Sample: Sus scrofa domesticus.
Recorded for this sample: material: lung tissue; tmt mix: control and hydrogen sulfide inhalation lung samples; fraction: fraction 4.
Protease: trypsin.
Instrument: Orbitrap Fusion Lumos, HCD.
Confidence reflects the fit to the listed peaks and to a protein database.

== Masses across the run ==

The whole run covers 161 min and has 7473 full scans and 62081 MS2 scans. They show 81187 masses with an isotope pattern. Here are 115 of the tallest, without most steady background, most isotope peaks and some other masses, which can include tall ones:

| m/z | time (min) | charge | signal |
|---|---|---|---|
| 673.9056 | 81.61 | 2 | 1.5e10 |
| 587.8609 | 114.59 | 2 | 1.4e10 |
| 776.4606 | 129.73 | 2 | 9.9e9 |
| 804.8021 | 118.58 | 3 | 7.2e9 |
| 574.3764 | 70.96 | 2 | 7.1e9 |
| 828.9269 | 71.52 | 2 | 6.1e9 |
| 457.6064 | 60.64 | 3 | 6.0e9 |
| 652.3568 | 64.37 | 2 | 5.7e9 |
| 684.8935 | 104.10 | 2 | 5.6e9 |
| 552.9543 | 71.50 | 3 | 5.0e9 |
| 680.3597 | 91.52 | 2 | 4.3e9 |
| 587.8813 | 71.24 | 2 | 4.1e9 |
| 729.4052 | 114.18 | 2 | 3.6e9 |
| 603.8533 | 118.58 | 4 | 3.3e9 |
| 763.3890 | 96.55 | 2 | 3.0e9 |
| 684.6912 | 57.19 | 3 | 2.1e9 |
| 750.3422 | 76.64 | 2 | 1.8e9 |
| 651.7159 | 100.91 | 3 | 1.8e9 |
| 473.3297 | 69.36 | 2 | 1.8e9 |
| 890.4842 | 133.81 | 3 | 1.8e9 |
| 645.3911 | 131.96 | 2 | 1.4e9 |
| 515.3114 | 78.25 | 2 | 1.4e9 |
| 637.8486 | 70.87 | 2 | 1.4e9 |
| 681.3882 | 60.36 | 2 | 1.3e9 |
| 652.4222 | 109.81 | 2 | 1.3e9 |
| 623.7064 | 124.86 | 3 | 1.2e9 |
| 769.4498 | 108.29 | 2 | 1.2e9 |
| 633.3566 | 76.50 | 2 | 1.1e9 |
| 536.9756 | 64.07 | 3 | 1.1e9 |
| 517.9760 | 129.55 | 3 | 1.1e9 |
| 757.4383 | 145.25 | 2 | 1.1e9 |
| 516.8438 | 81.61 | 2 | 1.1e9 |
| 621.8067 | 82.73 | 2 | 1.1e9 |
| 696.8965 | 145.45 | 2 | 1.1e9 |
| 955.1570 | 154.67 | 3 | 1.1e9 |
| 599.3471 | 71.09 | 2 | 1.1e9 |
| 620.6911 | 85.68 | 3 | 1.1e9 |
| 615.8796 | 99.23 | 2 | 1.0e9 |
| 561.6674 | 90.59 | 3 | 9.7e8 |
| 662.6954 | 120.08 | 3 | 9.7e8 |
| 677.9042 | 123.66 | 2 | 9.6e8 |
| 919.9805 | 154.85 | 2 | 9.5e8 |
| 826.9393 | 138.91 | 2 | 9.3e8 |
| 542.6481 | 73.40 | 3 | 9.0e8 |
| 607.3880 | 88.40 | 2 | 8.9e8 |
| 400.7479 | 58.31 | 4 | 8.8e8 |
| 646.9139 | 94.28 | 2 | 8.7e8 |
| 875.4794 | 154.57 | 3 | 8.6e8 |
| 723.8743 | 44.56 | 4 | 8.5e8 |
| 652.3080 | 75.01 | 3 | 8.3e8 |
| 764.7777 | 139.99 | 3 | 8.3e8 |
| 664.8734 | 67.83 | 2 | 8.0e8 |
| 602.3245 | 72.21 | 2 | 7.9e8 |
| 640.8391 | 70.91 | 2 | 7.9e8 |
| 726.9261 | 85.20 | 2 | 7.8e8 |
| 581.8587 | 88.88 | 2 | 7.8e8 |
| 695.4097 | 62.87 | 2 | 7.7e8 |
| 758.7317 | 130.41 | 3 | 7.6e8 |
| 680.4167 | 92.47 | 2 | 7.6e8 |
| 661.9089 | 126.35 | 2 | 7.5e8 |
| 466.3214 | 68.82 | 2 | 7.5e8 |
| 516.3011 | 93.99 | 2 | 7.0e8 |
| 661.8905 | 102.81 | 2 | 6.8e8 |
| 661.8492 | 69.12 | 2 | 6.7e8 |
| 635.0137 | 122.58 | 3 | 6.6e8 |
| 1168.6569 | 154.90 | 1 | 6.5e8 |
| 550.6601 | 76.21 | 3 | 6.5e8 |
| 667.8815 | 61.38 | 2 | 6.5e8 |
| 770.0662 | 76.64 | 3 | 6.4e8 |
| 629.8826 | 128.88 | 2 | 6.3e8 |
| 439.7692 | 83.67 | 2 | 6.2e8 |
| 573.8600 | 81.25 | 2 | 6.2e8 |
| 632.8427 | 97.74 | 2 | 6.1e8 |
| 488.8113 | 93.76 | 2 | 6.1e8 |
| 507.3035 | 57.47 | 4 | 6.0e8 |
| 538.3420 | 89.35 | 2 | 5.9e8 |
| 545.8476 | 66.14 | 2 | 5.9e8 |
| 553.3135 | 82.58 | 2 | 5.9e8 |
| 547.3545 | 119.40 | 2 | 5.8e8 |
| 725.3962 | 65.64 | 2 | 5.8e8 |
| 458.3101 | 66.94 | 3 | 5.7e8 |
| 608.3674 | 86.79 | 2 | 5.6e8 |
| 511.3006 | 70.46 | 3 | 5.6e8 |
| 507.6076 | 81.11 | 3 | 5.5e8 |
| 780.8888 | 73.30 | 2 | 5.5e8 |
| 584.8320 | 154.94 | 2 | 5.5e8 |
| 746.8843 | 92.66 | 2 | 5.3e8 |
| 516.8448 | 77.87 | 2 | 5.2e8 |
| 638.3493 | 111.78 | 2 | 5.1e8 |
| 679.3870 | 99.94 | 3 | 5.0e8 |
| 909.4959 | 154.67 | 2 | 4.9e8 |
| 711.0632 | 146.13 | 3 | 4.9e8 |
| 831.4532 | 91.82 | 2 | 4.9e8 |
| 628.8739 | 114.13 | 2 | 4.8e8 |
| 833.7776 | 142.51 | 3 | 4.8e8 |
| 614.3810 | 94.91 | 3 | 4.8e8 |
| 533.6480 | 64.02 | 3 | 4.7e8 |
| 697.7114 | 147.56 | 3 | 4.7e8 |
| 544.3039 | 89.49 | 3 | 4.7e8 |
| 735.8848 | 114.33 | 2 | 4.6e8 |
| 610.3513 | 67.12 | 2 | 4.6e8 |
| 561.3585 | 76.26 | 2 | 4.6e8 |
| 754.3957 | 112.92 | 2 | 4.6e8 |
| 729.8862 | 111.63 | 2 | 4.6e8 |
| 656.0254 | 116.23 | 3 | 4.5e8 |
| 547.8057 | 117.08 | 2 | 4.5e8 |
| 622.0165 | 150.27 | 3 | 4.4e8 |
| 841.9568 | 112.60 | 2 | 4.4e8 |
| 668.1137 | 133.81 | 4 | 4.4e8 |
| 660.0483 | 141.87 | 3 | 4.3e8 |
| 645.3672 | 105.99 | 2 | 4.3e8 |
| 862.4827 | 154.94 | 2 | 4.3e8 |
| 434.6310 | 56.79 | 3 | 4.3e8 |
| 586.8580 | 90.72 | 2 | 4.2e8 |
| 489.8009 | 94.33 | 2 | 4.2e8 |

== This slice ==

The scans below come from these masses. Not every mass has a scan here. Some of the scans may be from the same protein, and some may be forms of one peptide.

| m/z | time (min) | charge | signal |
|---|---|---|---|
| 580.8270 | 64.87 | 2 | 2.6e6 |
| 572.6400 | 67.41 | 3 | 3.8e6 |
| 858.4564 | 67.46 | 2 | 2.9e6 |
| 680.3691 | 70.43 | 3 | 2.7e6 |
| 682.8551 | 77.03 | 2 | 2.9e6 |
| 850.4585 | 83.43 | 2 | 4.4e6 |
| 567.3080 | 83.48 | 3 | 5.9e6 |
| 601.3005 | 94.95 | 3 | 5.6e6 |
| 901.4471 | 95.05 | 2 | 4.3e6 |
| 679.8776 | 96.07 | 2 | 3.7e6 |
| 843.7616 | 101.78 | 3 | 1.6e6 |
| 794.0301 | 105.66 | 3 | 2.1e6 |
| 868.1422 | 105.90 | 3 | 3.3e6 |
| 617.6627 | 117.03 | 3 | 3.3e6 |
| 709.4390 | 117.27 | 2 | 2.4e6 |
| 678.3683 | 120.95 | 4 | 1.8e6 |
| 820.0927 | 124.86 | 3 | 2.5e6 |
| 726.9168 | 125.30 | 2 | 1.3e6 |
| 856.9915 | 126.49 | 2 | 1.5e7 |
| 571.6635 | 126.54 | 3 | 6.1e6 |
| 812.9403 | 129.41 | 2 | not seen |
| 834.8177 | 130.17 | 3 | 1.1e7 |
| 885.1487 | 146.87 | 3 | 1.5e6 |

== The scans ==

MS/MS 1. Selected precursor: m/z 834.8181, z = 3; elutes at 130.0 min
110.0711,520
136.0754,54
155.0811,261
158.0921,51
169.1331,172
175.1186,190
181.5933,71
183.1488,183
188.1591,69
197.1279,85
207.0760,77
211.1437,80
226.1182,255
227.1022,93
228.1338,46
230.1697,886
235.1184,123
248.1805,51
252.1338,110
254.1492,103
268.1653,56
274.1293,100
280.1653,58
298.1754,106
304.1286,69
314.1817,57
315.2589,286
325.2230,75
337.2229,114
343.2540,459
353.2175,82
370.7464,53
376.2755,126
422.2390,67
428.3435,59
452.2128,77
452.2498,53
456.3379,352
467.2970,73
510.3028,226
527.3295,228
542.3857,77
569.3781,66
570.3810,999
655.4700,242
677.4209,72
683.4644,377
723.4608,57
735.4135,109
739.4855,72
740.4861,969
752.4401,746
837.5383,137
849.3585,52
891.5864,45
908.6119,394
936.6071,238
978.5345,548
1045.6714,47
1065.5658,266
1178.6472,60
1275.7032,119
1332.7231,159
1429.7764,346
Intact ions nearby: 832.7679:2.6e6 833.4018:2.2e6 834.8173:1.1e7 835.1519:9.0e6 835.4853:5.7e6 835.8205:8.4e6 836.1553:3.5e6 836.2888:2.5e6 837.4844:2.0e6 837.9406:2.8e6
Ions assigned: 175.1186 = y1 +R, 527.3295 = y5, 752.4401 = y7 +PQ, 978.5345 = y9 +PE, 1065.5658 = y10 +S, 1178.6472 = y11 +L, 1275.7032 = y12 +P, 1332.7231 = y13 +G, 1429.7764 = y14 +P, 343.2540 = b1 +[+229.1629]-I, 456.3379 = b2 +I, 570.3810 = b3 +N, 683.4644 = b4 +L, 740.4861 = b5 +G, 837.5383 = b6 +P, 936.6071 = b7 +V, 158.0921 = y1-NH3, 314.1817 = y3-NH3, 510.3028 = y5-NH3, 735.4135 = y7-NH3, 723.4608 = b5-NH3, 315.2589 = a1, 428.3435 = a2, 542.3857 = a3, 655.4700 = a4, 908.6119 = a7, 155.0811 = int GP, 169.1331 = int PV-CO, 183.1488 = int PL-CO, 197.1279 = int PV, 211.1437 = int PL, 226.1182 = int PQ, 227.1022 = int PE, 228.1338 = int IN, 235.1184 = int HP, 252.1338 = int PGP, 254.1492 = int GPV, 268.1653 = int LGP, 280.1653 = int PLS-H2O, 298.1754 = int PLS, 353.2175 = int PVGV, 422.2390 = int PQPV, 452.2128 = int PEPQ, 452.2498 = int PGPLS, 110.0711 = imm H, 230.1697 = intact tag
Assignment: [+229.1629]-IINLGPVHPGPLSPEPQPVGVR (very high)

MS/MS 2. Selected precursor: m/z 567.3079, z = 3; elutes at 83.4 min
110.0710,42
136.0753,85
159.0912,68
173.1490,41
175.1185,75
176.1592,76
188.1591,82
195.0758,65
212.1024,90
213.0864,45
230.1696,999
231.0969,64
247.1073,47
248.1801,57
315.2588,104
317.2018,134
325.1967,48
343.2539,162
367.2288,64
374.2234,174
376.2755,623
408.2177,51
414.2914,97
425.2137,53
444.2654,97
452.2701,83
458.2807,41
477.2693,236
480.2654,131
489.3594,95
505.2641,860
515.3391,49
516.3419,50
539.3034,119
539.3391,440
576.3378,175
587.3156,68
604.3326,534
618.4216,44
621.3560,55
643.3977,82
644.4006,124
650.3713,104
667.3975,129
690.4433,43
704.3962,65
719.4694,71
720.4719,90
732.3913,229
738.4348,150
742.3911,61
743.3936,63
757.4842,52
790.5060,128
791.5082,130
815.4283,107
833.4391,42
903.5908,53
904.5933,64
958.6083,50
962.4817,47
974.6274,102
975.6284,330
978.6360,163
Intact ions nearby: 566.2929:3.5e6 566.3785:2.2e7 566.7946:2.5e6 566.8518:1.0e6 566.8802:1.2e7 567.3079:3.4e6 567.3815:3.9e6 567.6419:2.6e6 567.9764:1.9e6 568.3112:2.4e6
Ions assigned: 376.2755 = y1 +K[+229.1629], 539.3391 = y2 +Y, 667.3975 = y3 +Q, 738.4348 = y4 +A, 317.2018 = b1 +[+229.1629]-S, 374.2234 = b2 +G, 505.2641 = b3 +M, 604.3326 = b4 +V, 732.3913 = b5 +Q, 833.4391 = b6 +T, 962.4817 = b7 +E, 650.3713 = y3-NH3, 815.4283 = b6-H2O, 477.2693 = a3, 576.3378 = a4, 704.3962 = a5, 213.0864 = int TE-H2O, 231.0969 = int TE, 136.0753 = imm Y, 230.1696 = intact tag
Assignment: [+229.1629]-SGMVQTEAQYK[+229.1629] (very high)

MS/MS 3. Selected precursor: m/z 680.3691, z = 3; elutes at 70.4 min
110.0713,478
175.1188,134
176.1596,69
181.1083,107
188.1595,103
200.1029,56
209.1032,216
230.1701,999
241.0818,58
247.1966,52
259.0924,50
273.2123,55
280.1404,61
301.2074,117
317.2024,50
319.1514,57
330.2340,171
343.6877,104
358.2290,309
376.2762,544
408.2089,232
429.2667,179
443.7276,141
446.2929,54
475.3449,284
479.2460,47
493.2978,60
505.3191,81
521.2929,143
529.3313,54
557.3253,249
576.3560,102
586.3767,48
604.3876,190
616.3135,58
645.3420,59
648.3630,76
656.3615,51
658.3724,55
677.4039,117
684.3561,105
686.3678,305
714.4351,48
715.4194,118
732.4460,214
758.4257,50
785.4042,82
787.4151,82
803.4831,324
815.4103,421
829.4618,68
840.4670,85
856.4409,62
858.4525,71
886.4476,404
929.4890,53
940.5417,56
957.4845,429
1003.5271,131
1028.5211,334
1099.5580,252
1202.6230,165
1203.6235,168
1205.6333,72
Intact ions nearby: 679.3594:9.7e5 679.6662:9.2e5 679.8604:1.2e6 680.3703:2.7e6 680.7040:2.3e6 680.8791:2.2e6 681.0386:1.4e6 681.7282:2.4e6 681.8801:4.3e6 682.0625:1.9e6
Ions assigned: 376.2762 = y1 +K[+229.1629], 475.3449 = y2 +V, 604.3876 = y3 +E, 732.4460 = y4 +Q, 803.4831 = y5 +A, 940.5417 = y6 +H, 301.2074 = b1 +[+229.1629]-A, 429.2667 = b2 +Q, 557.3253 = b3 +Q, 686.3678 = b4 +E, 815.4103 = b5 +E, 886.4476 = b6 +A, 957.4845 = b7 +A, 1028.5211 = b8 +A, 1099.5580 = b9 +A, 586.3767 = y3-H2O, 714.4351 = y4-H2O, 715.4194 = y4-NH3, 273.2123 = a1, 529.3313 = a3, 658.3724 = a4, 787.4151 = a5, 858.4525 = a6, 929.4890 = a7, 181.1083 = int AH-CO, 200.1029 = int AQ, 209.1032 = int AH, 241.0818 = int EE-H2O, 259.0924 = int EE, 280.1404 = int AAH, 110.0713 = imm H, 230.1701 = intact tag
Assignment: [+229.1629]-AQQEEAAAAHAQEVK[+229.1629] (very high)

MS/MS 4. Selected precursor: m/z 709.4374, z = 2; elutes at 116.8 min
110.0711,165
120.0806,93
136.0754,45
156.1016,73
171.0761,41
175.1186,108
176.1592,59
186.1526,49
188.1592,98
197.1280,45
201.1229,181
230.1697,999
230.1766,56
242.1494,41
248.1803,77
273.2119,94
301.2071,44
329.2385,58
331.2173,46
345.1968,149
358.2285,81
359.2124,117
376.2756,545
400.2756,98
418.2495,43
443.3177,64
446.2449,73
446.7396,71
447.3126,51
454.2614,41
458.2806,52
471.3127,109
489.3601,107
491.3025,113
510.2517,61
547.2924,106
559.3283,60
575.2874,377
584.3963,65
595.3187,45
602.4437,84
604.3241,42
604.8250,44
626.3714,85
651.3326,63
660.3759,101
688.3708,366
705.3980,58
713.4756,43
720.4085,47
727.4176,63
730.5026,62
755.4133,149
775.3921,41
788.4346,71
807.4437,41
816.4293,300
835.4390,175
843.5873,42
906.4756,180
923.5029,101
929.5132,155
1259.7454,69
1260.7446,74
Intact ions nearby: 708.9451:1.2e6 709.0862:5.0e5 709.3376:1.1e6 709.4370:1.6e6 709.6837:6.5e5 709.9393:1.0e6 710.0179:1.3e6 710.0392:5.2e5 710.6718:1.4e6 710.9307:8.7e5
Ions assigned: 376.2756 = y1 +K[+229.1629], 489.3601 = y2 +L, 602.4437 = y3 +L, 730.5026 = y4 +Q, 843.5873 = y5 +I, 345.1968 = b1 +[+229.1629]-D, 446.2449 = b2 +T, 575.2874 = b3 +E, 688.3708 = b4 +I, 816.4293 = b5 +Q, 929.5132 = b6 +L, 713.4756 = y4-NH3, 418.2495 = a2, 547.2924 = a3, 660.3759 = a4, 788.4346 = a5, 230.1697 = intact tag
Assignment: [+229.1629]-DTEIQLLK[+229.1629] (high)

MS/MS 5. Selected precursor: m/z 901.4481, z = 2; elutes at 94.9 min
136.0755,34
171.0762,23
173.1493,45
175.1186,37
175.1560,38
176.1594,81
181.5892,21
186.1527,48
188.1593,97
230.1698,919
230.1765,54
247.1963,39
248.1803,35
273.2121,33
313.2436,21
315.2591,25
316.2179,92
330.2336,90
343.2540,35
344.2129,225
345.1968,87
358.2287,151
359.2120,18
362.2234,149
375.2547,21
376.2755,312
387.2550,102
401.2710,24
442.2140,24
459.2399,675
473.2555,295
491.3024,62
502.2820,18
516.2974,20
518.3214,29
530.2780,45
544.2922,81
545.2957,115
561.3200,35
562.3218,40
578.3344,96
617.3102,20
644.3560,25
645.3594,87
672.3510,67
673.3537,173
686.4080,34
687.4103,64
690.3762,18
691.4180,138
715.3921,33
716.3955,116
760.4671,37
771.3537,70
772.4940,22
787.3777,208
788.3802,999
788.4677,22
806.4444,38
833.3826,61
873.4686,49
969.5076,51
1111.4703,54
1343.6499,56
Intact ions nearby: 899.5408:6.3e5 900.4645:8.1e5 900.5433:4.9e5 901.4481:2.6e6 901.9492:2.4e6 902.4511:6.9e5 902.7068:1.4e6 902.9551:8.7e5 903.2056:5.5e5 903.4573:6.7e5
Ions assigned: 376.2755 = y1 +K[+229.1629], 491.3024 = y2 +D, 578.3344 = y3 +S, 691.4180 = y4 +L, 806.4444 = y5 +D, 969.5076 = y6 +Y, 1343.6499 = y10, 344.2129 = b1 +[+229.1629]-N, 459.2399 = b2 +N[+0.9840], 530.2780 = b3 +A, 617.3102 = b4 +S, 833.3826 = b6 +TD, 1111.4703 = b8 +YD, 442.2140 = b2-NH3, 316.2179 = a1, 502.2820 = a3, 136.0755 = imm Y, 230.1698 = intact tag
Assignment: [+229.1629]-NN[+0.9840]ASTDYDLSDK[+229.1629] (high) or [+229.1629]-N[+0.9840]NASTDYDLSDK[+229.1629] (very low)
Too few site-determining ions to place the modification firmly.

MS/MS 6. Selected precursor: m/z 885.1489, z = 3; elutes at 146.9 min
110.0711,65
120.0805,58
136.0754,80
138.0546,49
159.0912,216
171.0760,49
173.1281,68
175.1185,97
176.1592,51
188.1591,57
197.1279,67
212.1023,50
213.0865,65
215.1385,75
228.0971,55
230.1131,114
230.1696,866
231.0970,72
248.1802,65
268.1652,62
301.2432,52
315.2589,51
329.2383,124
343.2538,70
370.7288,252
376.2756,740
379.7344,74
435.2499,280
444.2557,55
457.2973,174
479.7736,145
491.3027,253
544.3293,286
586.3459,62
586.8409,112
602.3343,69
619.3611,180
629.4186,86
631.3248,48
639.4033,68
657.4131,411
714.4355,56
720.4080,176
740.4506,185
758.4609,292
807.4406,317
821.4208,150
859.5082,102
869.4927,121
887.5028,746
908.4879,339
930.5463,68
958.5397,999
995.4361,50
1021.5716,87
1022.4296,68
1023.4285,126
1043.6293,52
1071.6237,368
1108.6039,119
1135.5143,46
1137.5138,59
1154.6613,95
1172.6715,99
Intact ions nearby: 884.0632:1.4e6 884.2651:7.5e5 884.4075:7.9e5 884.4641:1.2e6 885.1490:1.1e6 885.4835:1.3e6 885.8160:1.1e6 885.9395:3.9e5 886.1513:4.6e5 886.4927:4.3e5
Ions assigned: 376.2756 = y1 +K[+229.1629], 491.3027 = y2 +D, 619.3611 = y3 +Q, 720.4080 = y4 +T, 807.4406 = y5 +S, 908.4879 = y6 +T, 1021.5716 = y7 +L, 1108.6039 = y8 +S, 329.2383 = b1 +[+229.1629]-V, 457.2973 = b2 +Q, 544.3293 = b3 +S, 657.4131 = b4 +L, 758.4609 = b5 +T, 887.5028 = b6 +E, 958.5397 = b7 +A, 1071.6237 = b8 +L, 1172.6715 = b9 +T, 602.3343 = y3-NH3, 639.4033 = b4-H2O, 740.4506 = b5-H2O, 869.4927 = b6-H2O, 1154.6613 = b9-H2O, 301.2432 = a1, 629.4186 = a4, 859.5082 = a6, 930.5463 = a7, 1043.6293 = a8, 197.1279 = int LT-H2O, 212.1023 = int TQ-H2O, 213.0865 = int TE-H2O, 215.1385 = int LT, 230.1131 = int TQ, 231.0970 = int TE, 230.1696 = intact tag
Assignment: [+229.1629]-VQSLTEALTQSSASLTSTQDK[+229.1629] (very high)

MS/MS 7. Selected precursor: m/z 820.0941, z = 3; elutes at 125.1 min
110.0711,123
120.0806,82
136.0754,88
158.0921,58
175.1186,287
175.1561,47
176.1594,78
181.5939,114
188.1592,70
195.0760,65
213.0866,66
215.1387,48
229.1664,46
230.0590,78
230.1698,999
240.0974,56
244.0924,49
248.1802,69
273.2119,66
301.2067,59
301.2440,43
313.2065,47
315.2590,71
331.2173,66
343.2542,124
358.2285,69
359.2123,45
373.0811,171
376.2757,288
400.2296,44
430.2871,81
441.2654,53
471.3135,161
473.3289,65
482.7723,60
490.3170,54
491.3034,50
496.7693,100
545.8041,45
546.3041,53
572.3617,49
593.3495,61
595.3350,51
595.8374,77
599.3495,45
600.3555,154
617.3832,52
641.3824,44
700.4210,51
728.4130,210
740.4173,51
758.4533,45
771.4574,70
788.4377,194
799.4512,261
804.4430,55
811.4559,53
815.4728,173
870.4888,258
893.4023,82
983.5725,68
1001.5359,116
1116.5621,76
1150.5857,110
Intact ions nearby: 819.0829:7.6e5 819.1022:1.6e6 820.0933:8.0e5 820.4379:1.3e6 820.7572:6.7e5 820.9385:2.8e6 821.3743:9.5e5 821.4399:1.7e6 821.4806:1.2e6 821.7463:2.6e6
Ions assigned: 175.1186 = y1 +R, 758.4533 = y6, 815.4728 = y7 +G, 1001.5359 = y9 +GE, 1116.5621 = y10 +D, 343.2542 = b1 +[+229.1629]-L, 471.3135 = b2 +Q, 600.3555 = b3 +E, 728.4130 = b4 +Q, 799.4512 = b5 +A, 870.4888 = b6 +A, 983.5725 = b7 +L, 158.0921 = y1-NH3, 315.2590 = a1, 572.3617 = a3, 700.4210 = a4, 771.4574 = a5, 244.0924 = int GEG, 230.1698 = intact tag
Assignment: [+229.1629]-LQEQAALETEDGEGLQQTLR (very high)

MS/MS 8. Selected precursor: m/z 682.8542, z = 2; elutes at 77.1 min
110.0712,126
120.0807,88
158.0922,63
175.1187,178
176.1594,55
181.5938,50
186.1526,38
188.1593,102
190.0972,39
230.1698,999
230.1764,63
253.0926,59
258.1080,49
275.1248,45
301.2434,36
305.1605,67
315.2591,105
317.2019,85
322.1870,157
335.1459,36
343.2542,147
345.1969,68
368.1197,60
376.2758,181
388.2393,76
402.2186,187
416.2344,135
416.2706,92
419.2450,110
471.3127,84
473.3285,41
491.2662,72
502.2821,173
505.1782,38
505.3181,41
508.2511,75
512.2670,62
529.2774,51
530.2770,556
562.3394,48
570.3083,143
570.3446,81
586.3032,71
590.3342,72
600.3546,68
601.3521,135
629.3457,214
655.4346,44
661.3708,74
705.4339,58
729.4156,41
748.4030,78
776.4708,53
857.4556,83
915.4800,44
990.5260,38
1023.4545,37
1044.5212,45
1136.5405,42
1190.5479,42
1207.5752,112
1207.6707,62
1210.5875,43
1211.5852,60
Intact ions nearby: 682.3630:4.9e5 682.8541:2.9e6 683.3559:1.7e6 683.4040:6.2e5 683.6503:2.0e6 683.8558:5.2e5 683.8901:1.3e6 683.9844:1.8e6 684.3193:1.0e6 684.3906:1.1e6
Ions assigned: 175.1187 = y1 +R, 322.1870 = y2 +F, 508.2511 = y4 +GE, 343.2542 = b1 +[+229.1629]-L, 471.3127 = b2 +Q, 600.3546 = b3 +E, 857.4556 = b5 +QE, 158.0922 = y1-NH3, 305.1605 = y2-NH3, 315.2591 = a1, 120.0807 = imm F, 230.1698 = intact tag
Assignment: [+229.1629]-LQEQEGEFR (very high)

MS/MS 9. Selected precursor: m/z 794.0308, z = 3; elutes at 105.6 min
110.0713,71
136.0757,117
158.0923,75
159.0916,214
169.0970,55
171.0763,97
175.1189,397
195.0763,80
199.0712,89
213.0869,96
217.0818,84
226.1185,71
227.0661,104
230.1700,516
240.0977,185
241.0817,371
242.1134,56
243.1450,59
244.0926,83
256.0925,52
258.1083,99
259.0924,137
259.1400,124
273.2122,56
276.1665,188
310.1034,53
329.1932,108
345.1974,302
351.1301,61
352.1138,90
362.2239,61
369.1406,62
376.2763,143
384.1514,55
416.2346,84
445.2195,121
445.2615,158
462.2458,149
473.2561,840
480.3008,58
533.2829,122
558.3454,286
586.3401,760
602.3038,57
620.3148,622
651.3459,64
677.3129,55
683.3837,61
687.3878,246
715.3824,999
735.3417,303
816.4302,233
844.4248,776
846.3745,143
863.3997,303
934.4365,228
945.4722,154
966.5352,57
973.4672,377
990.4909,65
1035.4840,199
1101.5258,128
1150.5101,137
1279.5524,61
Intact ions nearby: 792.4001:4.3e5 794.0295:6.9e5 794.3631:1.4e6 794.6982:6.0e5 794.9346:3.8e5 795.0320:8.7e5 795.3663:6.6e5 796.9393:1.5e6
Ions assigned: 175.1189 = y1 +R, 276.1665 = y2 +T, 462.2458 = y3 +W, 533.2829 = y4 +A, 620.3148 = y5 +S, 735.3417 = y6 +D, 863.3997 = y7 +Q, 934.4365 = y8 +A, 1035.4840 = y9 +T, 1150.5101 = y10 +D, 1279.5524 = y11 +E, 345.1974 = b1 +[+229.1629]-D, 473.2561 = b2 +Q, 586.3401 = b3 +L, 715.3824 = b4 +E, 844.4248 = b5 +E, 973.4672 = b6 +E, 1101.5258 = b7 +Q, 158.0923 = y1-NH3, 259.1400 = y2-NH3, 445.2195 = y3-NH3, 602.3038 = y5-H2O, 846.3745 = y7-NH3, 445.2615 = a2, 558.3454 = a3, 687.3878 = a4, 816.4302 = a5, 945.4722 = a6, 199.0712 = int DT-H2O, 217.0818 = int DT, 240.0977 = int EQ-H2O, 241.0817 = int EE-H2O, 244.0926 = int QD, 258.1083 = int EQ, 259.0924 = int EE, 159.0916 = imm W, 230.1700 = intact tag
Assignment: [+229.1629]-DQLEEEQEDTAQDSAWTR (very high)

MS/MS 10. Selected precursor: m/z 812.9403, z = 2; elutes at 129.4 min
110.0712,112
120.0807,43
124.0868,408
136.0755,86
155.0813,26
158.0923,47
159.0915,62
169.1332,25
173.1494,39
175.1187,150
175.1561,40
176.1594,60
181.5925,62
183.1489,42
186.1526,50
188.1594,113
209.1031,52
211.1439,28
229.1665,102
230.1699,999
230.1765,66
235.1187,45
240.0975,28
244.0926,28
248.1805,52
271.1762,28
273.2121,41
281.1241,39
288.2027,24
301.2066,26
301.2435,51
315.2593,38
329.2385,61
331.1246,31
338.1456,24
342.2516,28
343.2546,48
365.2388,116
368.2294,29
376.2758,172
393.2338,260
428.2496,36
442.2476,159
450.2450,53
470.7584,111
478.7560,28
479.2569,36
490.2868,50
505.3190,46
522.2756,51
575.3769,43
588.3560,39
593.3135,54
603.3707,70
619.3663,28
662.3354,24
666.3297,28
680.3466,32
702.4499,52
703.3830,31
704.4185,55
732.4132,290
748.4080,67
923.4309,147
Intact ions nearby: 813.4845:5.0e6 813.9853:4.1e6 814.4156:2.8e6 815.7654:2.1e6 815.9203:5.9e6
Ions assigned: 175.1187 = y1 +R, 288.2027 = y2 +L, 702.4499 = y6, 393.2338 = b1 +[+229.1629]-Y, 522.2756 = b2 +E, 593.3135 = b3 +A, 680.3466 = b4 +S, 923.4309 = b6 +QD, 158.0923 = y1-NH3, 271.1762 = y2-NH3, 662.3354 = b4-H2O, 365.2388 = a1, 331.1246 = int SQD, 136.0755 = imm Y, 230.1699 = intact tag
Assignment: [+229.1629]-YEASQDLLSTLR (very high)

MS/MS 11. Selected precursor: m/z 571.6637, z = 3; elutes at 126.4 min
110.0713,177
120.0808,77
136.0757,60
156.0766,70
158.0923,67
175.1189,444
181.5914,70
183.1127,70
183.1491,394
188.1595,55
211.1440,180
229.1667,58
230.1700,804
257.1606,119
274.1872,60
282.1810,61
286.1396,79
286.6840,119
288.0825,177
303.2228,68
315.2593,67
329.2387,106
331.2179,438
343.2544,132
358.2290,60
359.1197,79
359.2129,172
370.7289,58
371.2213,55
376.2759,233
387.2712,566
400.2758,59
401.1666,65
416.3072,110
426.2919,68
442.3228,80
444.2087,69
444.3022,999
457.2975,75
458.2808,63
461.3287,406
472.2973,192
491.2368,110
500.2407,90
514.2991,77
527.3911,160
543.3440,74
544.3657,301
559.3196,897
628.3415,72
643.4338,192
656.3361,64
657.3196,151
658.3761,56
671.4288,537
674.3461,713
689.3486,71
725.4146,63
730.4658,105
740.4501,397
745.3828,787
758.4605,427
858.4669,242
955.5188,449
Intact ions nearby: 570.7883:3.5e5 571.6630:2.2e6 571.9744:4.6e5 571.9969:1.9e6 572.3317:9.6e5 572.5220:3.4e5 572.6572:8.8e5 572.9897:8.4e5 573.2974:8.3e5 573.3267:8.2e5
Ions assigned: 175.1189 = y1 +R, 274.1872 = y2 +V, 387.2712 = y3 +L, 559.3196 = y5 +GD, 674.3461 = y6 +N[+0.9840], 745.3828 = y7 +A, 858.4669 = y8 +L, 955.5188 = y9 +P, 331.2179 = b1 +[+229.1629]-T, 444.3022 = b2 +L, 671.4288 = b4 +QV, 758.4605 = b5 +S, 158.0923 = y1-NH3, 257.1606 = y2-NH3, 656.3361 = y6-H2O, 657.3196 = y6-NH3, 426.2919 = b2-H2O, 740.4501 = b5-H2O, 303.2228 = a1, 416.3072 = a2, 544.3657 = a3, 643.4338 = a4, 730.4658 = a5, 183.1491 = int PL-CO, 211.1440 = int PL, 282.1810 = int PLA, 286.1396 = int GDL, 288.0825 = int N[+0.9840]GD, 359.1197 = int AN[+0.9840]GD, 401.1666 = int N[+0.9840]GDL, 230.1700 = intact tag
Assignment: [+229.1629]-TLQVSPLAN[+0.9840]GDLVR (very high)

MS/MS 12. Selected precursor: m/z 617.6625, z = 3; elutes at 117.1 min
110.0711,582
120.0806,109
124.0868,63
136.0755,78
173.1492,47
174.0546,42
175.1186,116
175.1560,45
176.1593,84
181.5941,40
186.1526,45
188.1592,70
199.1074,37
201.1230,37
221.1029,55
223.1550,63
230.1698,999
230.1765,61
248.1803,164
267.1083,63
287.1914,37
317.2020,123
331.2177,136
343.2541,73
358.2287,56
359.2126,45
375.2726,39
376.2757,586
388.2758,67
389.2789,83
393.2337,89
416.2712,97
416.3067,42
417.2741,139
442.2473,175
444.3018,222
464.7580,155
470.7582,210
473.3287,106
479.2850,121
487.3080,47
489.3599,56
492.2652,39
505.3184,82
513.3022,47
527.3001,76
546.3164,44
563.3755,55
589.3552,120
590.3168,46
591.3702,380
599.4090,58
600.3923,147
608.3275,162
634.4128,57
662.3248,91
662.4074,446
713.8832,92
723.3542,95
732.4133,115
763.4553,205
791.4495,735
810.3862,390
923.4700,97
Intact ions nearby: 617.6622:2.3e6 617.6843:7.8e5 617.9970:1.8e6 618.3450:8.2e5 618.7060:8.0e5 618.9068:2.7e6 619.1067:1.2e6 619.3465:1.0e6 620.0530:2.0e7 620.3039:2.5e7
Ions assigned: 376.2757 = y1 +K[+229.1629], 479.2850 = y2 +C, 608.3275 = y3 +E, 723.3542 = y4 +D, 810.3862 = y5 +S, 923.4700 = y6 +I, 331.2177 = b1 +[+229.1629]-T, 444.3018 = b2 +I, 591.3702 = b3 +F, 662.4074 = b4 +A, 791.4495 = b5 +E, 464.7580 = b6(2+) +H, 590.3168 = y3-H2O, 416.3067 = a2, 563.3755 = a3, 634.4128 = a4, 763.4553 = a5, 201.1230 = int IS, 267.1083 = int EH, 110.0711 = imm H, 120.0806 = imm F, 230.1698 = intact tag
Assignment: [+229.1629]-TIFAEHISDECK[+229.1629] (very high)

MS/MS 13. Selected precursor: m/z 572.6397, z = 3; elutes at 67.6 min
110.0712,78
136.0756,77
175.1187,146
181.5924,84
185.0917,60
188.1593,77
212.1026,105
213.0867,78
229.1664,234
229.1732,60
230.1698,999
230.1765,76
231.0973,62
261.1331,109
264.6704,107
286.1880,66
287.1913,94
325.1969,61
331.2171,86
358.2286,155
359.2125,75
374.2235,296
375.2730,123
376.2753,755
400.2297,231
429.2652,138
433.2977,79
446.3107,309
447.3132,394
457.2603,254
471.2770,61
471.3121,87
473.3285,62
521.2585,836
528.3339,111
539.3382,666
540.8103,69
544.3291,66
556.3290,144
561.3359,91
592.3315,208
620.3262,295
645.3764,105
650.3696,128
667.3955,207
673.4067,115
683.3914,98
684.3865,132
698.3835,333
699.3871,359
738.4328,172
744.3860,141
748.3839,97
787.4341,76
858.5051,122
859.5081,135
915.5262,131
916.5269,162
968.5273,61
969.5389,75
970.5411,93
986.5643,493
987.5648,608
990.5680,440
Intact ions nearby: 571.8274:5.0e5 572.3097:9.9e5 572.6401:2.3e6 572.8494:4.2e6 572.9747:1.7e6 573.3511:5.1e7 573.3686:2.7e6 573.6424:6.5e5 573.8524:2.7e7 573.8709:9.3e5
Relative to scan 2, this peptide measures about 16.00 Da heavier. The peaks in common include scan 2's b2, y1, y2, y3 and y4. Moved by the same mass: that scan's b3 to 521.2585, b4 to 620.3262, b5 to 748.3839.
Ions assigned: 376.2753 = y1 +K[+229.1629], 539.3382 = y2 +Y, 667.3955 = y3 +Q, 738.4328 = y4 +A, 968.5273 = y6 +TE, 374.2235 = b2 +[+229.1629]-SG, 521.2585 = b3 +M[+15.9949], 620.3262 = b4 +V, 748.3839 = b5 +Q, 650.3696 = y3-NH3, 457.2603 = b3-CH4SO, 556.3290 = b4-CH4SO, 684.3865 = b5-CH4SO, 592.3315 = a4, 136.0756 = imm Y, 230.1698 = intact tag
Assignment: [+229.1629]-SGM[+15.9949]VQTEAQYK[+229.1629] (very high)

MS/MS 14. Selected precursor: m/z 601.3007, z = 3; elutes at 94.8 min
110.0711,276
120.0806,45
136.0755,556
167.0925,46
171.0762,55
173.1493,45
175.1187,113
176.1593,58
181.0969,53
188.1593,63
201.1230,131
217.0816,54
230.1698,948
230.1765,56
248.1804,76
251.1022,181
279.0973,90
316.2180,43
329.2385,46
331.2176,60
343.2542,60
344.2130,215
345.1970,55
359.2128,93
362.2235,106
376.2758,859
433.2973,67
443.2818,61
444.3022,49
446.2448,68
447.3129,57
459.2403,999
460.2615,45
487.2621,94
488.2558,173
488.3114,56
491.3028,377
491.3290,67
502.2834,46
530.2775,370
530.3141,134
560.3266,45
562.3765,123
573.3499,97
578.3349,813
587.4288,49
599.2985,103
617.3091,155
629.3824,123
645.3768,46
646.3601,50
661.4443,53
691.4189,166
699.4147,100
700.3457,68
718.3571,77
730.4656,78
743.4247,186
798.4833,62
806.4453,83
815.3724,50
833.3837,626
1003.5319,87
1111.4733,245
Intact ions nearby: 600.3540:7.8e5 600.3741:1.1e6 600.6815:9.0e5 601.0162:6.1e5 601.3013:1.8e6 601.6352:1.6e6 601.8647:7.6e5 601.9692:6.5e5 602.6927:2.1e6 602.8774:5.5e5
The same neutral mass as scan 5, in a different charge state and at about the same time. Shared peaks include scan 5's b4, b6, b8, y1, y2, y3, y4 and y5.
Ions assigned: 376.2758 = y1 +K[+229.1629], 491.3028 = y2 +D, 578.3349 = y3 +S, 691.4189 = y4 +L, 806.4453 = y5 +D, 344.2130 = b1 +[+229.1629]-N, 459.2403 = b2 +N[+0.9840], 530.2775 = b3 +A, 617.3091 = b4 +S, 718.3571 = b5 +T, 833.3837 = b6 +D, 1111.4733 = b8 +YD, 560.3266 = y3-H2O, 599.2985 = b4-H2O, 700.3457 = b5-H2O, 815.3724 = b6-H2O, 316.2180 = a1, 502.2834 = a3, 201.1230 = int LS, 217.0816 = int TD, 251.1022 = int DY-CO, 279.0973 = int DY, 136.0755 = imm Y, 230.1698 = intact tag
Assignment: [+229.1629]-NN[+0.9840]ASTDYDLSDK[+229.1629] (moderate) or [+229.1629]-N[+0.9840]NASTDYDLSDK[+229.1629] (very low)
Too few site-determining ions to place the modification firmly.

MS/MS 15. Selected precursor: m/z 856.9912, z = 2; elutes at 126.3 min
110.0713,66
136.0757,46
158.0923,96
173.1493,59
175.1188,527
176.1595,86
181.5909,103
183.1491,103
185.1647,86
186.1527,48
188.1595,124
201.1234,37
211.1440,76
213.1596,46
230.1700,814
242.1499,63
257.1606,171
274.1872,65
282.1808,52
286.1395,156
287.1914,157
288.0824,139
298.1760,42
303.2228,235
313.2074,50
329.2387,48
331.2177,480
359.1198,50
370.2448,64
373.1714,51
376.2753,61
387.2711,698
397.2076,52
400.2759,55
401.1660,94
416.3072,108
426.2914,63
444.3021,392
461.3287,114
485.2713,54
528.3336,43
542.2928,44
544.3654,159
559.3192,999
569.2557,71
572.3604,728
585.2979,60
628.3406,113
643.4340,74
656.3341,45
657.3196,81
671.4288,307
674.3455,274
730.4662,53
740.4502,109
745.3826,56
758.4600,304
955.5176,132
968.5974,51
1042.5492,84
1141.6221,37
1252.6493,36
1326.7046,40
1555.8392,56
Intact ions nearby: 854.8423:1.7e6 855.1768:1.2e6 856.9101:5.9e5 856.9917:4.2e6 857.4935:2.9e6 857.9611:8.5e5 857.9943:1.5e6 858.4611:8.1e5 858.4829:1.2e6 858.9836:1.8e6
The same neutral mass as scan 11, in a different charge state and at about the same time. Recurring here: scan 11's b5, y1, y2, y3, y5, y6, y7 and y9.
Ions assigned: 175.1188 = y1 +R, 274.1872 = y2 +V, 387.2711 = y3 +L, 559.3192 = y5 +GD, 674.3455 = y6 +N[+0.9840], 745.3826 = y7 +A, 955.5176 = y9 +PL, 1042.5492 = y10 +S, 1141.6221 = y11 +V, 331.2177 = b1 +[+229.1629]-T, 444.3021 = b2 +L, 572.3604 = b3 +Q, 671.4288 = b4 +V, 758.4600 = b5 +S, 968.5974 = b7 +PL, 1326.7046 = b11, 158.0923 = y1-NH3, 257.1606 = y2-NH3, 370.2448 = y3-NH3, 485.2713 = y4-NH3, 542.2928 = y5-NH3, 656.3341 = y6-H2O, 657.3196 = y6-NH3, 1252.6493 = y12-NH3, 426.2914 = b2-H2O, 740.4502 = b5-H2O, 303.2228 = a1, 416.3072 = a2, 544.3654 = a3, 643.4340 = a4, 730.4662 = a5, 183.1491 = int PL-CO, 185.1647 = int LV-CO, 211.1440 = int PL, 213.1596 = int LV, 242.1499 = int LQ, 282.1808 = int PLA, 286.1395 = int GDL, 288.0824 = int N[+0.9840]GD, 298.1760 = int SPL, 359.1198 = int AN[+0.9840]GD, 397.2076 = int PLAN[+0.9840], 401.1660 = int N[+0.9840]GDL, 569.2557 = int PLAN[+0.9840]GD, 230.1700 = intact tag
Assignment: [+229.1629]-TLQVSPLAN[+0.9840]GDLVR (very high)

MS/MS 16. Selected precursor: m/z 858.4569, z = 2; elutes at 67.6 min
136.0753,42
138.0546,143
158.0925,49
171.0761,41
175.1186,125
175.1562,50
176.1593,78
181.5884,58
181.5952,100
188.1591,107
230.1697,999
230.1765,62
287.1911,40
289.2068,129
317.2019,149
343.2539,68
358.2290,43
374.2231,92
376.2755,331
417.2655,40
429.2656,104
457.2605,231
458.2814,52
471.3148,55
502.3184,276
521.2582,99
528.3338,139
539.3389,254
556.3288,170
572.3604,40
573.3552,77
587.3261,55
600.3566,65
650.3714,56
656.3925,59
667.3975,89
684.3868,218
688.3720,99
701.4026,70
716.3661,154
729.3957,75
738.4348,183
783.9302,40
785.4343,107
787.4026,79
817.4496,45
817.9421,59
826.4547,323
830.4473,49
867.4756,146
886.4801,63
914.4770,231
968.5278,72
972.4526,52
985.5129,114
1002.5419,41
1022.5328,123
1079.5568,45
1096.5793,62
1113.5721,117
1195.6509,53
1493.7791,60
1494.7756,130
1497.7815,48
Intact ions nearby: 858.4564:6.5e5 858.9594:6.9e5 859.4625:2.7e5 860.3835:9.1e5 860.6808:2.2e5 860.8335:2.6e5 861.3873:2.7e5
The same neutral mass as scan 13, in a different charge state and at about the same time. The peaks in common include scan 13's b2, b3, y1, y2, y3, y4 and y6.
Ions assigned: 376.2755 = y1 +K[+229.1629], 539.3389 = y2 +Y, 667.3975 = y3 +Q, 738.4348 = y4 +A, 867.4756 = y5 +E, 968.5278 = y6 +T, 1096.5793 = y7 +Q, 1195.6509 = y8 +V, 317.2019 = b1 +[+229.1629]-S, 374.2231 = b2 +G, 521.2582 = b3 +M[+15.9949], 650.3714 = y3-NH3, 1079.5568 = y7-NH3, 457.2605 = b3-CH4SO, 556.3288 = b4-CH4SO, 684.3868 = b5-CH4SO, 785.4343 = b6-CH4SO, 914.4770 = b7-CH4SO, 985.5129 = b8-CH4SO, 1113.5721 = b9-CH4SO, 289.2068 = a1, 826.4547 = precursor-CH4SO(2+), 136.0753 = imm Y, 230.1697 = intact tag
Assignment: [+229.1629]-SGM[+15.9949]VQTEAQYK[+229.1629] (very high)

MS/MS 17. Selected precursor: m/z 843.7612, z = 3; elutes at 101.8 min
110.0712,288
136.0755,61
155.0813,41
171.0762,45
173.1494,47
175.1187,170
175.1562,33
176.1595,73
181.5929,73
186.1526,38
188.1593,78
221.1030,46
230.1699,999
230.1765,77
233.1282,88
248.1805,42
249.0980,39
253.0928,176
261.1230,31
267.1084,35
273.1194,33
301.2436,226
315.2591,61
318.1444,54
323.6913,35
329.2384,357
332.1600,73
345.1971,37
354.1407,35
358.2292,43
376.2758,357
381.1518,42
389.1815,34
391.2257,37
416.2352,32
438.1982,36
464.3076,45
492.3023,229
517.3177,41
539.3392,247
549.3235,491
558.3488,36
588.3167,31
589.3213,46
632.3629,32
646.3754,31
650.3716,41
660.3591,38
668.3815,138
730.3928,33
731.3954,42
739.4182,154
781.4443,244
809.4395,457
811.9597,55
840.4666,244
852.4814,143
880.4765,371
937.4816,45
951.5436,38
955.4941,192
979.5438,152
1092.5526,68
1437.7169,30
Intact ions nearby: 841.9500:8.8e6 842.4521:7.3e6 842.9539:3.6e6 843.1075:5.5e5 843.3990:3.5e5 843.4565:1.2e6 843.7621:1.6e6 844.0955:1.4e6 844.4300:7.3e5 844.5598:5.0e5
Ions assigned: 376.2758 = y1 +K[+229.1629], 539.3392 = y2 +Y, 668.3815 = y3 +E, 739.4182 = y4 +A, 840.4666 = y5 +T, 955.4941 = y6 +D, 1092.5526 = y7 +H, 329.2384 = b1 +[+229.1629]-V, 492.3023 = b2 +Y, 549.3235 = b3 +G, 646.3754 = b4 +P, 809.4395 = b5 +Y, 880.4765 = b6 +A, 979.5438 = b7 +V, 1437.7169 = b12, 650.3716 = y3-H2O, 937.4816 = y6-H2O, 301.2436 = a1, 464.3076 = a2, 781.4443 = a5, 852.4814 = a6, 951.5436 = a7, 155.0813 = int GP, 233.1282 = int PY-CO, 249.0980 = int EH-H2O, 253.0928 = int HD, 261.1230 = int PY, 267.1084 = int EH, 273.1194 = int TNG, 318.1444 = int YGP, 332.1600 = int PYA, 354.1407 = int HDT, 381.1518 = int GGEH, 389.1815 = int GPYA, 110.0712 = imm H, 136.0755 = imm Y, 230.1699 = intact tag
Assignment: [+229.1629]-VYGPYAVTNGGEHDTAEYK[+229.1629] (very high)

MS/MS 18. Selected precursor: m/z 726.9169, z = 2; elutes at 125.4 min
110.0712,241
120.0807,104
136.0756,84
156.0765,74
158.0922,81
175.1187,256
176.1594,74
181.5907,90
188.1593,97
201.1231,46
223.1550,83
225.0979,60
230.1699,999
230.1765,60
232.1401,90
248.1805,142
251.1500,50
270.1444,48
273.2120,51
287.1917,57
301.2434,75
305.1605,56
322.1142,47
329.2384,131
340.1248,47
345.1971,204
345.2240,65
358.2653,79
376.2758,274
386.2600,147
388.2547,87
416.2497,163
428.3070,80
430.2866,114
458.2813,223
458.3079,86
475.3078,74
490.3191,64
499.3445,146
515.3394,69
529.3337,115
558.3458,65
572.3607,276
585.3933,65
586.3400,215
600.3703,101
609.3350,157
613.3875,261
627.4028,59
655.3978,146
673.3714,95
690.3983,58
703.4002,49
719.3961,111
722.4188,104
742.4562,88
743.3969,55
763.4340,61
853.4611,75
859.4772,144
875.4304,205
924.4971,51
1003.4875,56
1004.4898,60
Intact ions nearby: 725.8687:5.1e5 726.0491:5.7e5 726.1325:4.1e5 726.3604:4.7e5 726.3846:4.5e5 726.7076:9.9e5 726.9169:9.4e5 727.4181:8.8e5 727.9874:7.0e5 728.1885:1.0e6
Ions assigned: 376.2758 = y1 +K[+229.1629], 490.3191 = y2 +N, 690.3983 = y4 +AE, 853.4611 = y5 +Y, 924.4971 = y6 +A, 416.2497 = b1 +[+229.1629]-W, 529.3337 = b2 +L, 600.3703 = b3 +A, 763.4340 = b4 +Y, 358.2653 = y1-H2O, 673.3714 = y4-NH3, 388.2547 = a1, 136.0756 = imm Y, 230.1699 = intact tag
Assignment: [+229.1629]-WLAYAENK[+229.1629] (very high)

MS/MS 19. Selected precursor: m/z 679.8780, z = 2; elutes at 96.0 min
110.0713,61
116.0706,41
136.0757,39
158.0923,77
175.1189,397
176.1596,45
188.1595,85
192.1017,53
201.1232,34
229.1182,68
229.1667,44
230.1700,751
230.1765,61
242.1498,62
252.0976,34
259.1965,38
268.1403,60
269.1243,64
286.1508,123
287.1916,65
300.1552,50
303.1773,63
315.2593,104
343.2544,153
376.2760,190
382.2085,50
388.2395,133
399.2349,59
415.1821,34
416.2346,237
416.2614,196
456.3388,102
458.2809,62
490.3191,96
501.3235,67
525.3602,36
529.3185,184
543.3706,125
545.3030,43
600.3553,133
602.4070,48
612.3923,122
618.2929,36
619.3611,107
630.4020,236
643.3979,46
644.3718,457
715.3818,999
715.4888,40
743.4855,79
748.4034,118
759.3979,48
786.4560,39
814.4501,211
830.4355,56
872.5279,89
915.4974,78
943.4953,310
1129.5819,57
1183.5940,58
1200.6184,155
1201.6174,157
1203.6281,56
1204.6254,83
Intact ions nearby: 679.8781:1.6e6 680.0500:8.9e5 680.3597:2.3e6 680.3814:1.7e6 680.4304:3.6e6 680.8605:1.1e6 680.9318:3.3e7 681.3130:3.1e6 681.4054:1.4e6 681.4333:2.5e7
Ions assigned: 175.1189 = y1 +R, 303.1773 = y2 +Q, 416.2614 = y3 +L, 545.3030 = y4 +E, 644.3718 = y5 +V, 759.3979 = y6 +D, 830.4355 = y7 +A, 287.1916 = b1 +[+229.1629]-G, 416.2346 = b2 +E, 529.3185 = b3 +L, 600.3553 = b4 +A, 715.3818 = b5 +D, 814.4501 = b6 +V, 943.4953 = b7 +E, 158.0923 = y1-NH3, 286.1508 = y2-NH3, 399.2349 = y3-NH3, 259.1965 = a1, 388.2395 = a2, 501.3235 = a3, 786.4560 = a6, 915.4974 = a7, 201.1232 = int VE-CO, 229.1182 = int VE, 242.1498 = int LQ, 300.1552 = int LAD, 415.1821 = int ADVE, 230.1700 = intact tag
Assignment: [+229.1629]-GELADVELQR (very high)

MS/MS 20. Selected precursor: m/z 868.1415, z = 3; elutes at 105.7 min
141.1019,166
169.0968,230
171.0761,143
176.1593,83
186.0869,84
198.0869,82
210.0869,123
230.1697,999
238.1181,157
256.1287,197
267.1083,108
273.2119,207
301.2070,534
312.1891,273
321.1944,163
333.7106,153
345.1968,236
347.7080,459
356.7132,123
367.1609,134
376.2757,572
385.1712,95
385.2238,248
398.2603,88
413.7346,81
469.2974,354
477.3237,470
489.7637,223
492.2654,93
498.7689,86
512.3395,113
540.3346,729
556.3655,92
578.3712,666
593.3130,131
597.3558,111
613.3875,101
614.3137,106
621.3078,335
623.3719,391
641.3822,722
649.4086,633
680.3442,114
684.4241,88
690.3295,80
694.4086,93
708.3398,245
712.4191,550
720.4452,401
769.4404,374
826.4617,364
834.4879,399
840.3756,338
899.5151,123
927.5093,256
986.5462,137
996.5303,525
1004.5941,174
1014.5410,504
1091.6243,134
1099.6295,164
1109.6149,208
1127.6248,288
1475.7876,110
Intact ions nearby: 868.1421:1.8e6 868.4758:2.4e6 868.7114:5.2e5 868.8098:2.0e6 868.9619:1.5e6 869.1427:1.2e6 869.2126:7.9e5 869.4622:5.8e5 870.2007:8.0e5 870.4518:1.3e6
Ions assigned: 376.2757 = y1 +K[+229.1629], 477.3237 = y2 +T, 578.3712 = y3 +T, 649.4086 = y4 +A, 720.4452 = y5 +A, 834.4879 = y6 +N, 1004.5941 = y8 +GL, 1091.6243 = y9 +S, 1475.7876 = y13, 301.2070 = b1 +[+229.1629]-A, 398.2603 = b2 +P, 469.2974 = b3 +A, 540.3346 = b4 +A, 641.3822 = b5 +T, 712.4191 = b6 +A, 769.4404 = b7 +G, 826.4617 = b8 +G, 927.5093 = b9 +T, 1014.5410 = b10 +S, 1127.6248 = b11 +L, 623.3719 = b5-H2O, 694.4086 = b6-H2O, 996.5303 = b10-H2O, 1109.6149 = b11-H2O, 273.2119 = a1, 512.3395 = a4, 613.3875 = a5, 684.4241 = a6, 899.5151 = a9, 986.5462 = a10, 1099.6295 = a11, 141.1019 = int PA-CO, 169.0968 = int PA, 186.0869 = int NA, 238.1181 = int PAS-H2O, 256.1287 = int PAS, 385.1712 = int PASE, 230.1697 = intact tag
Assignment: [+229.1629]-APAATAGGTSLPASESGLNAATTK[+229.1629] (very high)

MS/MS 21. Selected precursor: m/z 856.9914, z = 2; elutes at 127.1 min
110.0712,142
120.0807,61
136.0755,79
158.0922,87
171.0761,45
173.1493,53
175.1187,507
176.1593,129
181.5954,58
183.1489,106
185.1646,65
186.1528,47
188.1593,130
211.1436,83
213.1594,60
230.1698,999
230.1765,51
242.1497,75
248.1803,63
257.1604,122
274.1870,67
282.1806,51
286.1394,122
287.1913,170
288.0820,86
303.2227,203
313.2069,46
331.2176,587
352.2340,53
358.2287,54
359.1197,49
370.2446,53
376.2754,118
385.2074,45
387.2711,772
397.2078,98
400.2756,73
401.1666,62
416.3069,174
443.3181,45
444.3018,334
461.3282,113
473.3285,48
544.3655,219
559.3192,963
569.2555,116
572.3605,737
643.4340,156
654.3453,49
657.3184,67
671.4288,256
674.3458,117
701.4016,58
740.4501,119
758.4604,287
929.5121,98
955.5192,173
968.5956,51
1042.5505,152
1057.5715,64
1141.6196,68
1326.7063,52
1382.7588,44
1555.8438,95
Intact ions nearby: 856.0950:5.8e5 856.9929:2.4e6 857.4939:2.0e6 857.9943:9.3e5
Same precursor as scan 15. Shared peaks include scan 15's y1, y2, y3, y5, y6, y9, y10 and y11.
Ions assigned: 175.1187 = y1 +R, 274.1870 = y2 +V, 387.2711 = y3 +L, 559.3192 = y5 +GD, 674.3458 = y6 +N[+0.9840], 955.5192 = y9 +PLA, 1042.5505 = y10 +S, 1141.6196 = y11 +V, 1382.7588 = y13 +LQ, 331.2176 = b1 +[+229.1629]-T, 444.3018 = b2 +L, 572.3605 = b3 +Q, 671.4288 = b4 +V, 758.4604 = b5 +S, 968.5956 = b7 +PL, 1326.7063 = b11, 158.0922 = y1-NH3, 257.1604 = y2-NH3, 370.2446 = y3-NH3, 657.3184 = y6-NH3, 740.4501 = b5-H2O, 303.2227 = a1, 416.3069 = a2, 544.3655 = a3, 643.4340 = a4, 183.1489 = int PL-CO, 185.1646 = int LV-CO, 211.1436 = int PL, 213.1594 = int LV, 242.1497 = int LQ, 282.1806 = int PLA, 286.1394 = int GDL, 288.0820 = int N[+0.9840]GD, 359.1197 = int AN[+0.9840]GD, 385.2074 = int GDLV, 397.2078 = int PLAN[+0.9840], 401.1666 = int N[+0.9840]GDL, 569.2555 = int PLAN[+0.9840]GD, 230.1698 = intact tag
Assignment: [+229.1629]-TLQVSPLAN[+0.9840]GDLVR (very high)

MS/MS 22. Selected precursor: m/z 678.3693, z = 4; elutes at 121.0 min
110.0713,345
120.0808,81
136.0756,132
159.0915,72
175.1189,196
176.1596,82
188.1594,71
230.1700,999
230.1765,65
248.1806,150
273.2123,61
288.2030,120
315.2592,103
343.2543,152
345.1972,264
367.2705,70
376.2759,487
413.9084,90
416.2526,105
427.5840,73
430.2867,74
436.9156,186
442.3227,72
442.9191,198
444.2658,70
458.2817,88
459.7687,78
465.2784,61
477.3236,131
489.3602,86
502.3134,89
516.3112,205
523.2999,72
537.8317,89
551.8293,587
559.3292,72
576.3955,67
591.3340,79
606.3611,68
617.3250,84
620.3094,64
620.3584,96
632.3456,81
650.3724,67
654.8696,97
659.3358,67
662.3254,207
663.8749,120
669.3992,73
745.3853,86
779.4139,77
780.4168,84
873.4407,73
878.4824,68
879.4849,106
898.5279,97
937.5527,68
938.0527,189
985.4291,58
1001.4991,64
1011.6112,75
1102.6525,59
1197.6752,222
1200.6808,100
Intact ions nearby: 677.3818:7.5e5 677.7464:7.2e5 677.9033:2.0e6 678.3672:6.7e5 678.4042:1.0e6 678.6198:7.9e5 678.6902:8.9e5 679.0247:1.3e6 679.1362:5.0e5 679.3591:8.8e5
Ions assigned: 175.1189 = y1 +R, 288.2030 = y2 +L, 617.3250 = y5 +AEE, 745.3853 = y6 +Q, 873.4407 = y7 +Q, 1001.4991 = y8 +Q, 416.2526 = b3(2+) +[+229.1629]-EK[+229.1629]D, 459.7687 = b4(2+) +S, 516.3112 = b5(2+) +L, 1102.6525 = b6 +A, 551.8293 = b6(2+), 620.3584 = b7(2+) +H, 413.9084 = b7(3+), 663.8749 = b8(2+) +S, 442.9191 = b8(3+), 523.2999 = b10(3+) +LQ, 654.8696 = b8-H2O(2+), 110.0713 = imm H, 230.1700 = intact tag
Assignment: [+229.1629]-EK[+229.1629]DSLAHSLQAAQQQAEELR (very high)
Probable co-eluting peptide: [+229.1629]-DLSSFVTK[+229.1629] (2+), giving 376.2759 = y1, 458.2817 = b2, 477.3236 = y2, 576.3955 = y3, 632.3456 = b4, 779.4139 = b5, 878.4824 = b6

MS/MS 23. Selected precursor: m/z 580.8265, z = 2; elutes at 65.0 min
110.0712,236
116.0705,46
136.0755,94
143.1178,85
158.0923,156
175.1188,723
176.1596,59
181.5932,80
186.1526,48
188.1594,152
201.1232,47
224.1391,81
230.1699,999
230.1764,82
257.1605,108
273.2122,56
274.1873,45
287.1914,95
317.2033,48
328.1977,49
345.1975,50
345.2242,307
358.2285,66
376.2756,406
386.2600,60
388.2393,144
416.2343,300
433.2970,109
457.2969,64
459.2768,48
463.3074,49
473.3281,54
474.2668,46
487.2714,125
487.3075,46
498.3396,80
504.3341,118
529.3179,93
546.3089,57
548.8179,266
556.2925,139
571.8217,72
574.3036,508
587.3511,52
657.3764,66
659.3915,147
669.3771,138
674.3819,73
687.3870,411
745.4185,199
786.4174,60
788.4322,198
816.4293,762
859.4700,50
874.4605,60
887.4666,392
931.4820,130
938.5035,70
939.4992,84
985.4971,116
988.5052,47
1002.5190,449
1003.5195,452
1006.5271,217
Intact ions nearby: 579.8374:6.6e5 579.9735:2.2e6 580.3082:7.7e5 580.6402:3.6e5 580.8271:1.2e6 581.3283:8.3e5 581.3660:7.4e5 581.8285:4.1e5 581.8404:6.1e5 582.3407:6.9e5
Ions assigned: 175.1188 = y1 +R, 274.1873 = y2 +V, 345.2242 = y3 +A, 474.2668 = y4 +E, 587.3511 = y5 +L, 674.3819 = y6 +S, 745.4185 = y7 +A, 874.4605 = y8 +E, 287.1914 = b1 +[+229.1629]-G, 416.2343 = b2 +E, 487.2714 = b3 +A, 574.3036 = b4 +S, 687.3870 = b5 +L, 816.4293 = b6 +E, 887.4666 = b7 +A, 158.0923 = y1-NH3, 257.1605 = y2-NH3, 328.1977 = y3-NH3, 556.2925 = b4-H2O, 669.3771 = b5-H2O, 388.2393 = a2, 459.2768 = a3, 546.3089 = a4, 659.3915 = a5, 788.4322 = a6, 859.4700 = a7, 571.8217 = precursor-H2O(2+), 201.1232 = int SL, 230.1699 = intact tag
Assignment: [+229.1629]-GEASLEAVR (very high)

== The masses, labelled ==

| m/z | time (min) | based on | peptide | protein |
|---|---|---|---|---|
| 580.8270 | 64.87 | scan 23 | [+229.1629]-GEASLEAVR | CROCC |
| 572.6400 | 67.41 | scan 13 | [+229.1629]-SGM[+15.9949]VQTEAQYK[+229.1629] | PTPN6 |
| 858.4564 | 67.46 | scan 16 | [+229.1629]-SGM[+15.9949]VQTEAQYK[+229.1629] | PTPN6 |
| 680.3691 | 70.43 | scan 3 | [+229.1629]-AQQEEAAAAHAQEVK[+229.1629] | CROCC |
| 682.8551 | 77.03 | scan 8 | [+229.1629]-LQEQEGEFR | CROCC |
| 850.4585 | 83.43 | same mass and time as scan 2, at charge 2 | [+229.1629]-SGMVQTEAQYK[+229.1629] | PTPN6 |
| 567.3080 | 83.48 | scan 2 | [+229.1629]-SGMVQTEAQYK[+229.1629] | PTPN6 |
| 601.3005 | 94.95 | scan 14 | [+229.1629]-NN[+0.9840]ASTDYDLSDK[+229.1629] (site uncertain) | RPL3 |
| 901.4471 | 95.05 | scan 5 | [+229.1629]-NN[+0.9840]ASTDYDLSDK[+229.1629] (site uncertain) | RPL3 |
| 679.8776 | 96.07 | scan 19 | [+229.1629]-GELADVELQR | CROCC |
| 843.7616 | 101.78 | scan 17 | [+229.1629]-VYGPYAVTNGGEHDTAEYK[+229.1629] | PTPN6 |
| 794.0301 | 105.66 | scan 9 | [+229.1629]-DQLEEEQEDTAQDSAWTR | CROCC |
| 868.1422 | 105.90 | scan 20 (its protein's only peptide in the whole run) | [+229.1629]-APAATAGGTSLPASESGLNAATTK[+229.1629] | WH2 domain-containing protein (A0A4X1TTA5) (rests on one peptide) |
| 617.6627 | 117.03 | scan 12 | [+229.1629]-TIFAEHISDECK[+229.1629] | RPL3 |
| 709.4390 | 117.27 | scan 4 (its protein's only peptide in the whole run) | [+229.1629]-DTEIQLLK[+229.1629] | CEP135 (rests on one peptide) |
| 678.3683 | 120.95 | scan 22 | [+229.1629]-EK[+229.1629]DSLAHSLQAAQQQAEELR | CROCC |
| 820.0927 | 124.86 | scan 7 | [+229.1629]-LQEQAALETEDGEGLQQTLR | CROCC |
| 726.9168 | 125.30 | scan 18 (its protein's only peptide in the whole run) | [+229.1629]-WLAYAENK[+229.1629] | BCAS3 microtubule associated cell migration factor (A0A4X1SW50) (rests on one peptide) |
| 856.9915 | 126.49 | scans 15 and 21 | [+229.1629]-TLQVSPLAN[+0.9840]GDLVR | PTPN6 |
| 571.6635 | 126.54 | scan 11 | [+229.1629]-TLQVSPLAN[+0.9840]GDLVR | PTPN6 |
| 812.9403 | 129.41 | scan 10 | [+229.1629]-YEASQDLLSTLR | CROCC |
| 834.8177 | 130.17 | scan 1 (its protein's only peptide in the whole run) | [+229.1629]-IINLGPVHPGPLSPEPQPVGVR | Phosphatidylinositol-4,5-bisphosphate 4-phosphatase (A0A4X1UVA9) (rests on one peptide) |
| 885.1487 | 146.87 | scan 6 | [+229.1629]-VQSLTEALTQSSASLTSTQDK[+229.1629] | CROCC |

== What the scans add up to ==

- Scans 2, 11, 13, 15, 16, 17 and 21: 3 peptides of Tyrosine-protein phosphatase non-receptor type (PTPN6, A0A4X1UZI4). These scans cover residues 412-430, 433-446 and 535-545 of its 634 residues.
- Scans 3, 6, 7, 8, 9, 10, 19, 22 and 23: 9 peptides of Rootletin-like coiled-coil domain-containing protein (CROCC, A0A8D1UPV4). These scans cover residues 517-536, 624-635, 686-705, 723-740, 1204-1218, 1416-1424, 1434-1442, 1810-1830 and 1878-1887 of its 2097 residues.
- Scans 5, 12 and 14: 2 peptides of Large ribosomal subunit protein uL3 (RPL3, Q29293). These scans cover residues 104-115 and 301-312 of its 403 residues.